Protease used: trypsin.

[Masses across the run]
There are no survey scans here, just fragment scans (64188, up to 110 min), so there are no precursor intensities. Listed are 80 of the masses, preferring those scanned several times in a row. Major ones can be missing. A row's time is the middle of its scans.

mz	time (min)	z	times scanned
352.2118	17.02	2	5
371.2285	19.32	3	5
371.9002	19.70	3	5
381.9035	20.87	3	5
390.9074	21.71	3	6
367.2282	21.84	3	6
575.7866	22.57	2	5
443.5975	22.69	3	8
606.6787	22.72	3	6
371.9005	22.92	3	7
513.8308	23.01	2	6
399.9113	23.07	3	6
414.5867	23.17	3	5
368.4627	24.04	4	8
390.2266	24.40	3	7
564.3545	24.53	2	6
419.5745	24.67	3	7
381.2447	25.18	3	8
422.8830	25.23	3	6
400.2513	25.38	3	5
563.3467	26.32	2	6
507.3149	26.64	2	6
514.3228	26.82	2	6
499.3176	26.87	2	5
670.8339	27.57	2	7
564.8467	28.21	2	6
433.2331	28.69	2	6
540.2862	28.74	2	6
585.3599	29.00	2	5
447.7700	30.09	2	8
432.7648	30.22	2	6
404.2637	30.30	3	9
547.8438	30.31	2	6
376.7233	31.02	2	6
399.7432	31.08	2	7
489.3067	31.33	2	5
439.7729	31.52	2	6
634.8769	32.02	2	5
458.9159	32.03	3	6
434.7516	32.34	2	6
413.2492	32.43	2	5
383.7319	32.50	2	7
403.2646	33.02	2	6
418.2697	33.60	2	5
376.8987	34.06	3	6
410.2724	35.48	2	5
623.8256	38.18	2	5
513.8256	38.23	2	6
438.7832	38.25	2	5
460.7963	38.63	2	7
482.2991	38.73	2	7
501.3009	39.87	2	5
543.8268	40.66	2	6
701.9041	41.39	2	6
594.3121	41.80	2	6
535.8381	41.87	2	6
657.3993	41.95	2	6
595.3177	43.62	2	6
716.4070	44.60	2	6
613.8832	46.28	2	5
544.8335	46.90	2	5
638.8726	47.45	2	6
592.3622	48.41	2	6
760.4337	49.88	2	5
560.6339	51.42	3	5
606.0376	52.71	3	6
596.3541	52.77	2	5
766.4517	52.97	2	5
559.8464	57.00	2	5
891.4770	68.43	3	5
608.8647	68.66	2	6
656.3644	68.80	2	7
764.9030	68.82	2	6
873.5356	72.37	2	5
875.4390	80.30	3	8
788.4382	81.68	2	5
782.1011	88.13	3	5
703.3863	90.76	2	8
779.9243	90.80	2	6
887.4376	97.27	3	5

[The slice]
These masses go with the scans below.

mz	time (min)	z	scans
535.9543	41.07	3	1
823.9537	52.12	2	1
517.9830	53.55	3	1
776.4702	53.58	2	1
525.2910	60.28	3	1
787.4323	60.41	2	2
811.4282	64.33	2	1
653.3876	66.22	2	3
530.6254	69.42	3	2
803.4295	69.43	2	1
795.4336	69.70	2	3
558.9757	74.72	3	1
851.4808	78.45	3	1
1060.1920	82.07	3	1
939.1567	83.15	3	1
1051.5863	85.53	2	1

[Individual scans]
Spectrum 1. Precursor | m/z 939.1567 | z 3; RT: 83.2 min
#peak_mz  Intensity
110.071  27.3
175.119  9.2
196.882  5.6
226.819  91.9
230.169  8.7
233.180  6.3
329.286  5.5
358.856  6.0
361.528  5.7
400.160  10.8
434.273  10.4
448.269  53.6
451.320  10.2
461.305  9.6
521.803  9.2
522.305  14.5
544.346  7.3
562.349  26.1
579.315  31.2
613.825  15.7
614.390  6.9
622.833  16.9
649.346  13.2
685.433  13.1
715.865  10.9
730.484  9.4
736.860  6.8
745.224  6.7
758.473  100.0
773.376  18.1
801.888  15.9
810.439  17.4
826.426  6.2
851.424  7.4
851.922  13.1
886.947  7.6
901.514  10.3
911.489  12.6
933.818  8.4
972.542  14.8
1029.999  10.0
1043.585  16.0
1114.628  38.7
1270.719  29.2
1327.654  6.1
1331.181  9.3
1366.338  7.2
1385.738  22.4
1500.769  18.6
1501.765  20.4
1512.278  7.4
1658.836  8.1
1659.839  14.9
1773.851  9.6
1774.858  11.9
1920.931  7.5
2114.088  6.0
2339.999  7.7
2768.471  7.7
Peak assignments:
110.071: immonium H
175.119: y1
400.160: internal HFD
448.269: b6^2
461.305: b2
521.803: b7^2
544.346: b3-H2O
562.349: b3
579.315: b8^2
613.825: b9-H2O^2
614.390: y5
622.833: b9^2
649.346: b10-H2O^2
685.433: y6
715.865: b11^2
758.473: b5
773.376: b12^2
801.888: b13^2
851.424: b14^2
851.922: b14^2+i
886.947: b15^2
901.514: y8
972.542: y9
1043.585: y10
1114.628: y11
1270.719: y13
1385.738: y14
1500.769: y15
1501.765: y15+i
1658.836: y17
1659.839: y17+i
1773.851: y18
1774.858: y18+i
1920.931: y19
Top hit: (tmtpro)-GVTPVHFDSAN(deam)DGVAAASEAVNLLR - 0.99

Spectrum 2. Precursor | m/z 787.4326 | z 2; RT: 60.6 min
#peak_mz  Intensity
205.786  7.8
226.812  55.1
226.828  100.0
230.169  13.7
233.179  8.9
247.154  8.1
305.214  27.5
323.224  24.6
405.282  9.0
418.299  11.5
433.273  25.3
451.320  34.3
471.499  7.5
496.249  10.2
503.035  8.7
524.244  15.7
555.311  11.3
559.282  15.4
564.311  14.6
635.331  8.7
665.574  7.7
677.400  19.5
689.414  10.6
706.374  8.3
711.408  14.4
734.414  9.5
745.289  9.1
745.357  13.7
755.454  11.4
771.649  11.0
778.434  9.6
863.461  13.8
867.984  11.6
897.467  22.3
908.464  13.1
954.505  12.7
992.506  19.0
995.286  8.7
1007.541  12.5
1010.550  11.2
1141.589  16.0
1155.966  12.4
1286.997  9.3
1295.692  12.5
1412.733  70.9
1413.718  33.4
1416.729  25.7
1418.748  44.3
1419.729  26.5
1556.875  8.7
Peak assignments:
305.214: tag ion
405.282: a1
433.273: b1
451.320: y1
564.311: b2
677.400: b3
711.408: y3
734.414: b4
778.434: precursor-H2O^2
863.461: b5
897.467: y5
992.506: b6
1010.550: y6
1141.589: y7
Top hit: (tmtpro)-QMLGEEMK(tmtpro) - 0.99

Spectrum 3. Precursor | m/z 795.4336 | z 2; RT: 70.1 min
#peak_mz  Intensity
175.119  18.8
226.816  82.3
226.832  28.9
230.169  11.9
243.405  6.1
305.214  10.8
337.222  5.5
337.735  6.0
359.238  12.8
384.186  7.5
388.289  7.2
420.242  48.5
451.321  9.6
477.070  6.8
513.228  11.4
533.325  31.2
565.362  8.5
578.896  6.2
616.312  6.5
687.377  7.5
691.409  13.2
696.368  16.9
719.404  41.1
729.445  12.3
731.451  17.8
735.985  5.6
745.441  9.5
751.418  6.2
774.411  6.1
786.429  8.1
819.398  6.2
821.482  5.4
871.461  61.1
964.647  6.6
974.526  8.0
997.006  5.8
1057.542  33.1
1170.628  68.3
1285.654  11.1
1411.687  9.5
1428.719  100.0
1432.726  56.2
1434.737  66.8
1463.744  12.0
Peak assignments:
175.119: y1
305.214: tag ion
359.238: y3
384.186: internal PSAQ
420.242: b1
513.228: internal PSAQE
533.325: b2
687.377: y6
691.409: a3
719.404: b3
774.411: y7
786.429: precursor-H2O^2
871.461: y8
974.526: b6
1057.542: y9
1170.628: y10
Top hit: (tmtpro)-DIWPSAQEIAR - 0.99

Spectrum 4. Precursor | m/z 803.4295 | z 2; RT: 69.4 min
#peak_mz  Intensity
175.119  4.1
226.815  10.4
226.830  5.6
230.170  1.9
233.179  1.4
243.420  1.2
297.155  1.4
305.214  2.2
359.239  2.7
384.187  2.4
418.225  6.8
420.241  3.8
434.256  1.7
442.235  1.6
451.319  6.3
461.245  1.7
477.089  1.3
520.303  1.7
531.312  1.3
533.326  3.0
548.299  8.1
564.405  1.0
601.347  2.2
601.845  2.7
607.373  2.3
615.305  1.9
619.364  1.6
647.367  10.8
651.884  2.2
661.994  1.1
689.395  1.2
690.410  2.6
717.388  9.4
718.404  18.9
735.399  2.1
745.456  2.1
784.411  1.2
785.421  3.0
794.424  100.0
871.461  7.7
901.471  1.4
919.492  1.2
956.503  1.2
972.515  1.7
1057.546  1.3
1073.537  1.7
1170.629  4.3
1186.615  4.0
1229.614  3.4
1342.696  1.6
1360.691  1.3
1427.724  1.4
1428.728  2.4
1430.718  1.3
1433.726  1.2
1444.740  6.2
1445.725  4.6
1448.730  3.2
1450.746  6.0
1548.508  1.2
Compared with scan 3, the neutral mass is about 15.99 Da heavier. Shared peaks include scan 3's b1, b2, y1, y3 and y8. Shifted by that mass: scan 3's b3 to 735.399, y9 to 1073.537, y10 to 1186.615.
Peak assignments:
175.119: y1
305.214: tag ion
359.239: y3
384.187: internal PSAQ
420.241: b1
533.326: b2
717.388: b3-H2O
735.399: b3
794.424: precursor-H2O^2
871.461: y8
901.471: b5-H2O
919.492: b5
972.515: b6-H2O
1073.537: y9
1186.615: y10
1229.614: b8-H2O
1342.696: b9-H2O
Top hit: (tmtpro)-DIW(ox)PSAQEIAR - 0.90

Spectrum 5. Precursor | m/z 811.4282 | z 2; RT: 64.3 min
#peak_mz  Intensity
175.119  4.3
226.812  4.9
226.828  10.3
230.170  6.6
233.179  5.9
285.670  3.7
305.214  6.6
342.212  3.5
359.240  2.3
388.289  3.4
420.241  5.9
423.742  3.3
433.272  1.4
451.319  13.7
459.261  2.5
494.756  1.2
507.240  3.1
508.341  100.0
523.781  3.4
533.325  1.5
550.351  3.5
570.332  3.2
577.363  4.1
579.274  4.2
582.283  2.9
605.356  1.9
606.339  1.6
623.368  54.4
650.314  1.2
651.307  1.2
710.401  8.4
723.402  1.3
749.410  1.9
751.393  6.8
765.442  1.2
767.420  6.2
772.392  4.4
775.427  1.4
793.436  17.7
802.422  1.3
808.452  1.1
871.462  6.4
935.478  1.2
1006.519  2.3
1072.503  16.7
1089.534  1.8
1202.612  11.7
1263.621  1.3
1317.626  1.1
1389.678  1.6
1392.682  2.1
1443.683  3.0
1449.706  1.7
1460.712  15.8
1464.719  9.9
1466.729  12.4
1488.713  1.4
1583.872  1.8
Compared with scan 3, this peptide measures about 31.99 Da heavier. Recurring here: scan 3's b1, b2, y1, y3 and y8. Shifted by that mass: that scan's b3 to 751.393, b6 to 1006.519, y9 to 1089.534, y10 to 1202.612.
Peak assignments:
175.119: y1
305.214: tag ion
342.212: y3-NH3
359.240: y3
420.241: b1
533.325: b2
723.402: a3
751.393: b3
802.422: precursor-H2O^2
871.462: y8
935.478: b5
1006.519: b6
1072.503: y9-NH3
1089.534: y9
1202.612: y10
1263.621: b8
Top hit: (tmtpro)-DIW(diox)PSAQEIAR - 0.90

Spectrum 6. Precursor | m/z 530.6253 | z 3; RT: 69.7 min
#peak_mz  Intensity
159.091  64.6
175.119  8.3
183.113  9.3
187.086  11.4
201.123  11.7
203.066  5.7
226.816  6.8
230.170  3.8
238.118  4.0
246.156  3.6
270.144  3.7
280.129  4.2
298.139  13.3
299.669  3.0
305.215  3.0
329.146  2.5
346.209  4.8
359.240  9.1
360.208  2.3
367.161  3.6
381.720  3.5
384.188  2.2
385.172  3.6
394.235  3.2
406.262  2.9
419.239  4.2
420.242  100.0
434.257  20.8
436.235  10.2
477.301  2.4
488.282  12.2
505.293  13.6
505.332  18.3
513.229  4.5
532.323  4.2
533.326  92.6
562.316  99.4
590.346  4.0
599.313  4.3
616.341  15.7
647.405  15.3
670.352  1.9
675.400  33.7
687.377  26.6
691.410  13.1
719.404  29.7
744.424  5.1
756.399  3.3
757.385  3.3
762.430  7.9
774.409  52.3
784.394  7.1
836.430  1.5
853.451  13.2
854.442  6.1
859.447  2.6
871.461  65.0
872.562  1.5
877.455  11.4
The same neutral mass as scan 3, at another charge and at about the same time. Recurring here: scan 3's b1, b2, b3, y1, y3, y6, y7 and y8.
Peak assignments:
159.091: immonium W
175.119: y1
246.156: y2
299.669: y5-H2O^2
305.215: tag ion
329.146: internal AQE
359.240: y3
384.188: internal PSAQ
420.242: b1
436.235: y8^2
488.282: y4
505.332: a2
513.229: internal PSAQE
533.326: b2
599.313: y5-NH3
616.341: y5
670.352: y6-NH3
687.377: y6
691.410: a3
719.404: b3
756.399: y7-H2O
757.385: y7-NH3
774.409: y7
853.451: y8-H2O
854.442: y8-NH3
871.461: y8
Top hit: (tmtpro)-DIWPSAQEIAR - 0.99

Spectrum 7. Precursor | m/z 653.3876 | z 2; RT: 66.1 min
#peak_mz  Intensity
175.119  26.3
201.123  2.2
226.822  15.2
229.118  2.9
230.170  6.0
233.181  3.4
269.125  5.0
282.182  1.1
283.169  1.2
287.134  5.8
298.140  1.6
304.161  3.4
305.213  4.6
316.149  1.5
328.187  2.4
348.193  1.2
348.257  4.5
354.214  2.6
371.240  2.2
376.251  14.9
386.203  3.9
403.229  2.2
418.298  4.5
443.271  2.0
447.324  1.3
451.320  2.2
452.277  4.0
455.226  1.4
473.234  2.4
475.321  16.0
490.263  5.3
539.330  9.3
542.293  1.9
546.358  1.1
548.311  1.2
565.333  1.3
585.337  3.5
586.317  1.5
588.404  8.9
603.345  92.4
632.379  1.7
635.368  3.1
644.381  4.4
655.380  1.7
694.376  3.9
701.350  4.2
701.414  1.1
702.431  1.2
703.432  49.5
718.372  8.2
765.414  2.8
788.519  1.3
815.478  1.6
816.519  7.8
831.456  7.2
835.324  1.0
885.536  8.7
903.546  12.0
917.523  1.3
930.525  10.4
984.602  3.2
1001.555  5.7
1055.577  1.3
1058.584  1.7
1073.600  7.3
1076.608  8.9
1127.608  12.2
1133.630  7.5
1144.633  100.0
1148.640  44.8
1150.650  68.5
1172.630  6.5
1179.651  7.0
Peak assignments:
175.119: y1
201.123: internal IS
229.118: internal LD
287.134: y2-NH3
298.140: internal DIS-H2O
304.161: y2
305.213: tag ion
316.149: internal DIS
328.187: internal VLD
348.257: a1
376.251: b1
386.203: y3-NH3
403.229: y3
447.324: a2
473.234: y4-NH3
475.321: b2
490.263: y4
585.337: y5-H2O
586.317: y5-NH3
588.404: b3
603.345: y5
644.381: precursor-H2O^2
701.350: y6-NH3
703.432: b4
718.372: y6
788.519: a5
816.519: b5
831.456: y7
885.536: b6-H2O
903.546: b6
930.525: y8
984.602: b7-H2O
Top hit: (tmtpro)-AVLDISVER - 0.99

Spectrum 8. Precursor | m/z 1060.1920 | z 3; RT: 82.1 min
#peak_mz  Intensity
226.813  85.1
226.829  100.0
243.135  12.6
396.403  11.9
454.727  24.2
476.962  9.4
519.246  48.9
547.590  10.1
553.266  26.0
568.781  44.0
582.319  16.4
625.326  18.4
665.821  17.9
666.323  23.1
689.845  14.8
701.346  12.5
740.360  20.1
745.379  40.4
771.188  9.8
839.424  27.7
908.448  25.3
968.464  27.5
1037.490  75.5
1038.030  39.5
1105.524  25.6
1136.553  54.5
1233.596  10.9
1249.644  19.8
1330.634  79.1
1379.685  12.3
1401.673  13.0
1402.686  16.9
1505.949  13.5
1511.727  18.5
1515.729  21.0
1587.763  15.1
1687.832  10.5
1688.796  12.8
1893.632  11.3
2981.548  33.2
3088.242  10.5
Peak assignments:
243.135: internal LE
553.266: y9^2
582.319: b2
665.821: y11^2
666.323: y11^2+i
701.346: y12^2
740.360: y6
745.379: b3
839.424: y7
908.448: b4
968.464: y8
1037.490: b5
1105.524: y9
1136.553: b6
1233.596: y10
1249.644: b7
1330.634: y11
1401.673: y12
1402.686: y12+i
1515.729: y13
Top hit: (tmtpro)-YNYYEVLELTANAPQHEVTTAYER - 0.99

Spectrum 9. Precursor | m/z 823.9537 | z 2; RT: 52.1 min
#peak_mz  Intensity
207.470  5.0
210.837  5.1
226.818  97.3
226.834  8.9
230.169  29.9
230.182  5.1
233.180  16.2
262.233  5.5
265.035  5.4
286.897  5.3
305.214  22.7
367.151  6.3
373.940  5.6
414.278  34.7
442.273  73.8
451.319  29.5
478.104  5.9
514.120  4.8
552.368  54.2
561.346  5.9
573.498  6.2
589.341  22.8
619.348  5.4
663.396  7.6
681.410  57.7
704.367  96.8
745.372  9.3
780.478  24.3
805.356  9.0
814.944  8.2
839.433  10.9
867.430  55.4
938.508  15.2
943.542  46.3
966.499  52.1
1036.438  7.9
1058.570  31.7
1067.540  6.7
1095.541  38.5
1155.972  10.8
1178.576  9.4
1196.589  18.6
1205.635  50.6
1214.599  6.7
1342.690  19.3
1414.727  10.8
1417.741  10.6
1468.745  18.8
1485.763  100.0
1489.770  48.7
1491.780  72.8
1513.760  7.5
Peak assignments:
305.214: tag ion
414.278: a1
442.273: b1
451.319: y1
552.368: y2
561.346: a2
589.341: b2
663.396: y3-H2O
681.410: y3
704.367: b3
780.478: y4
814.944: precursor-H2O^2
839.433: a4
867.430: b4
938.508: a5
943.542: y5
966.499: b5
1058.570: y6
1067.540: a6
1095.541: b6
1178.576: b7-H2O
1196.589: b7
1205.635: y7
Top hit: (tmtpro)-HFDYVETK(tmtpro) - 0.99

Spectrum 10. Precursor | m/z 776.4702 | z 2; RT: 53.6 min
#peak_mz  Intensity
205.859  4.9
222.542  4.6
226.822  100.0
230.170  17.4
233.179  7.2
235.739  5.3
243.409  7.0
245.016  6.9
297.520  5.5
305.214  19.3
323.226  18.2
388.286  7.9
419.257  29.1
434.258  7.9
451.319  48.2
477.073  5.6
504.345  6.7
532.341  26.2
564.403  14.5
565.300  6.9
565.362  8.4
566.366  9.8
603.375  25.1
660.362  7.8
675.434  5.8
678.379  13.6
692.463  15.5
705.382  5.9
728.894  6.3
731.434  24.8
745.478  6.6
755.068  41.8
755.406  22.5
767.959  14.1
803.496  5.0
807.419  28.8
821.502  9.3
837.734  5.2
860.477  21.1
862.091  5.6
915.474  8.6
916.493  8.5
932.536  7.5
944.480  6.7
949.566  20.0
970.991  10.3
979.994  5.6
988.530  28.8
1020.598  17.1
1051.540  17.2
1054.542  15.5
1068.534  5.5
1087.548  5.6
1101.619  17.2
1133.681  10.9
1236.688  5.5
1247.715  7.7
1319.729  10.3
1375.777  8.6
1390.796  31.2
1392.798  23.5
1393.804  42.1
Peak assignments:
305.214: tag ion
419.257: b1
451.319: y1
504.345: a2
532.341: b2
564.403: y2
603.375: b3
675.434: y3-NH3
692.463: y3
731.434: b4
767.959: precursor-NH3^2
803.496: y4-H2O
821.502: y4
860.477: b5
932.536: y5-NH3
949.566: y5
988.530: b6
1020.598: y6
1101.619: b7
1133.681: y7
Top hit: (tmtpro)-NLAQEQLK(tmtpro) - 0.99

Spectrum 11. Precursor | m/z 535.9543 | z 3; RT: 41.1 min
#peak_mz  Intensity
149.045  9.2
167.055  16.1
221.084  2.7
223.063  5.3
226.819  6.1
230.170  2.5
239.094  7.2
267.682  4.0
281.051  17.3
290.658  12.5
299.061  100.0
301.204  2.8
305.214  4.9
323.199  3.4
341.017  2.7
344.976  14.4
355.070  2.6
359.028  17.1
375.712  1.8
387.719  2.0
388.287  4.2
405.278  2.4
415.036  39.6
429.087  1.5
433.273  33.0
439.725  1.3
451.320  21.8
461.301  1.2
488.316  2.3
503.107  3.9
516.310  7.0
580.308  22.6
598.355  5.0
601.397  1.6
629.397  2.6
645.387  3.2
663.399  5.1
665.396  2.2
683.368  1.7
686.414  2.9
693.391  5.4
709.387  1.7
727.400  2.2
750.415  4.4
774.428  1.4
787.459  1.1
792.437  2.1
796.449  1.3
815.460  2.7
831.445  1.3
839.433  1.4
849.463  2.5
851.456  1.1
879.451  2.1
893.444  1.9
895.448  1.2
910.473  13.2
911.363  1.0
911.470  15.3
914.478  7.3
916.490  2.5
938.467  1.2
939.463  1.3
Peak assignments:
305.214: tag ion
405.278: a1
433.273: b1
451.320: y1
516.310: b2-CH4SO
580.308: b2
598.355: y2
629.397: b3-CH4SO
663.399: y3-CH4SO
665.396: a3
686.414: b4-CH4SO
693.391: b3
709.387: y3-H2O
727.400: y3
750.415: b4
792.437: y4-CH4SO
815.460: b5-CH4SO
849.463: y5-CH4SO
851.456: a5
879.451: b5
895.448: y5-H2O
Top hit: (tmtpro)-QM(ox)LGEEM(ox)K(tmtpro) - 0.99

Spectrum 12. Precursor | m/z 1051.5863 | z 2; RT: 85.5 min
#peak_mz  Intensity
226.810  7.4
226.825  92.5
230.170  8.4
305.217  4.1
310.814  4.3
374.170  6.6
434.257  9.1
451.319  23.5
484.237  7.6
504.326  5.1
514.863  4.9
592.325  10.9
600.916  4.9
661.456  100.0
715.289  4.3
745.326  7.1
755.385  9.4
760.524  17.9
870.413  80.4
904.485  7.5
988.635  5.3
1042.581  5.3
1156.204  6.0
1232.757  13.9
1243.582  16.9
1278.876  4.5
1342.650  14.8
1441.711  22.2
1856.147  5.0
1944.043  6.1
Peak assignments:
305.217: tag ion
374.170: internal PFE
434.257: b1
451.319: y1
592.325: b3
661.456: y3
755.385: b4
760.524: y4
870.413: b5
988.635: y6
1042.581: precursor-H2O^2
1232.757: y8
1243.582: b8
1342.650: b9
1441.711: b10
Top hit: (tmtpro)-EGTYDPFEVVPLK(tmtpro) - 0.99

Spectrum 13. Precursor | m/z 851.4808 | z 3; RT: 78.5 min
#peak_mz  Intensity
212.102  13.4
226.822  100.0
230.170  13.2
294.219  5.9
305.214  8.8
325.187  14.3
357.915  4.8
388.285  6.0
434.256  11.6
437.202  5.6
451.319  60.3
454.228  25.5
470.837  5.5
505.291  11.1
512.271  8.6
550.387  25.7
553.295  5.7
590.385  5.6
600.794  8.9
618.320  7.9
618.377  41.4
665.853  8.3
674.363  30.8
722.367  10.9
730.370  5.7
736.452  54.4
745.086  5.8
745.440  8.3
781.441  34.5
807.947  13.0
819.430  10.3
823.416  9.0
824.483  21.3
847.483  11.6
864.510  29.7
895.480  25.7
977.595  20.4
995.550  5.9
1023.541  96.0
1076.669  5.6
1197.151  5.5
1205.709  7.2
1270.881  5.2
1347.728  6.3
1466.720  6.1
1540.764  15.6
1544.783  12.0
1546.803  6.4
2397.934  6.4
Peak assignments:
212.102: internal PN
305.214: tag ion
325.187: internal PNL
434.256: b1
451.319: y1
454.228: internal PNLE
505.291: b2
550.387: y2
553.295: internal PNLEV
590.385: a3
618.377: b3
736.452: y4
781.441: b4
847.483: y5-NH3
864.510: y5
895.480: b5
977.595: y6
995.550: a6
1023.541: b6
1076.669: y7
1205.709: y8
1347.728: b9
Top hit: (tmtpro)-EALYNQPNLEVLQGEVK(tmtpro) - 0.99

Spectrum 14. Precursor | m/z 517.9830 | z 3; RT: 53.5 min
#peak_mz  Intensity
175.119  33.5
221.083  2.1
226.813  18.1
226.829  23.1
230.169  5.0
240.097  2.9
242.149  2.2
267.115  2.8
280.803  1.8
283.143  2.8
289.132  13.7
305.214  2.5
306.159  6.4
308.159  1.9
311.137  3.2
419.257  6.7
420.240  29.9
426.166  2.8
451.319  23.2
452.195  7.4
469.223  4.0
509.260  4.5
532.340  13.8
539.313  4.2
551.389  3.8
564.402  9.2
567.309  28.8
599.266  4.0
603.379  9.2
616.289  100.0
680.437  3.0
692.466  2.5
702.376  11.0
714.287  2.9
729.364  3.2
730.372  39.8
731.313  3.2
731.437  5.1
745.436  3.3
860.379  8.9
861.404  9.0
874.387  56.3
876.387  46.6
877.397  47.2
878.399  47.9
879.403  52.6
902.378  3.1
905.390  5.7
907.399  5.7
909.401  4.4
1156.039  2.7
The same neutral mass as scan 10, in a different charge state and at about the same time. The peaks in common include scan 10's b1, b2, b3, b4, y1, y2 and y3.
Peak assignments:
305.214: tag ion
419.257: b1
451.319: y1
532.340: b2
564.402: y2
603.379: b3
692.466: y3
731.437: b4
Top hit: (tmtpro)-NLAQEQLK(tmtpro) - 0.90

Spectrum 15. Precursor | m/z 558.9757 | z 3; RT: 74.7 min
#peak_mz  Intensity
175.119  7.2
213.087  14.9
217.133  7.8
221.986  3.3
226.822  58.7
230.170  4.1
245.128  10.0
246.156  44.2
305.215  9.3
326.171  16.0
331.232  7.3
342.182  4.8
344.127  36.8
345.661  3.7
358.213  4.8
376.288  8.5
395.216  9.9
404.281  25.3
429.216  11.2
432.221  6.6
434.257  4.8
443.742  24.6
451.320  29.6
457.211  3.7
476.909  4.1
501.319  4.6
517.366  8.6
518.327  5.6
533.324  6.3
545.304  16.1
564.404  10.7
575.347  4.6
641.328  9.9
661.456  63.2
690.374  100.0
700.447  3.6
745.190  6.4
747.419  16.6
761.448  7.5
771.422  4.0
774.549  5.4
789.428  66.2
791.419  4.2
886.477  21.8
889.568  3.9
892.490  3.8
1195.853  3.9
Peak assignments:
175.119: y1
217.133: internal PF-CO
245.128: internal PF
246.156: y2
305.215: tag ion
342.182: internal PPF
358.213: internal PFL
376.288: a1
395.216: y7^2
404.281: b1
432.221: y4
443.742: y8^2
518.327: b2
545.304: y5
575.347: b3
641.328: internal PPFLAD
690.374: b4
886.477: y8
Top hit: (tmtpro)-VNGDVPPFLADAR - 0.99

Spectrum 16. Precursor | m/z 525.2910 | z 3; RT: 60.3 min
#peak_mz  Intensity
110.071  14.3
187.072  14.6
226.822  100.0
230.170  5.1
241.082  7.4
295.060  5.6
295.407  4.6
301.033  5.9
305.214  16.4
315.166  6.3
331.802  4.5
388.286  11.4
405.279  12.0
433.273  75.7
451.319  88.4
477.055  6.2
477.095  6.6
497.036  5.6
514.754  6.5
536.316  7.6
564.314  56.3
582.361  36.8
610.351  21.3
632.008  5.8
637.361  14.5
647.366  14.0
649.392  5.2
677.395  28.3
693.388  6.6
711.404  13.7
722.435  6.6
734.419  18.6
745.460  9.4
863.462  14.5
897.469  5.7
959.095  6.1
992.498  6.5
The same neutral mass as scan 2, at another charge and at about the same time. The peaks in common include that scan's b2, b3, b4, b5, b6, y1, y3 and y5.
Peak assignments:
187.072: internal GE
305.214: tag ion
405.279: a1
433.273: b1
451.319: y1
536.316: a2
564.314: b2
582.361: y2
677.395: b3
693.388: y3-H2O
711.404: y3
734.419: b4
863.462: b5
897.469: y5
992.498: b6
Top hit: (tmtpro)-QMLGEEMK(tmtpro) - 0.99

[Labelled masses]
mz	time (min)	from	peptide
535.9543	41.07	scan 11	(tmtpro)-QM(ox)LGEEM(ox)K(tmtpro)
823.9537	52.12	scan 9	(tmtpro)-HFDYVETK(tmtpro)
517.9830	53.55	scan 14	(tmtpro)-NLAQEQLK(tmtpro)
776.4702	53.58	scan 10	(tmtpro)-NLAQEQLK(tmtpro)
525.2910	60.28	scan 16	(tmtpro)-QMLGEEMK(tmtpro)
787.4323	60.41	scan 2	(tmtpro)-QMLGEEMK(tmtpro)
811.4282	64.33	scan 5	(tmtpro)-DIW(diox)PSAQEIAR
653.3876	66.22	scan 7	(tmtpro)-AVLDISVER
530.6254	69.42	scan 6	(tmtpro)-DIWPSAQEIAR
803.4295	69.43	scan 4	(tmtpro)-DIW(ox)PSAQEIAR
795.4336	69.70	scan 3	(tmtpro)-DIWPSAQEIAR
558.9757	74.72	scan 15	(tmtpro)-VNGDVPPFLADAR
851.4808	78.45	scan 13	(tmtpro)-EALYNQPNLEVLQGEVK(tmtpro)
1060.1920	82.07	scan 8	(tmtpro)-YNYYEVLELTANAPQHEVTTAYER
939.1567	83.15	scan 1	(tmtpro)-GVTPVHFDSAN(deam)DGVAAASEAVNLLR
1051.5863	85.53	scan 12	(tmtpro)-EGTYDPFEVVPLK(tmtpro)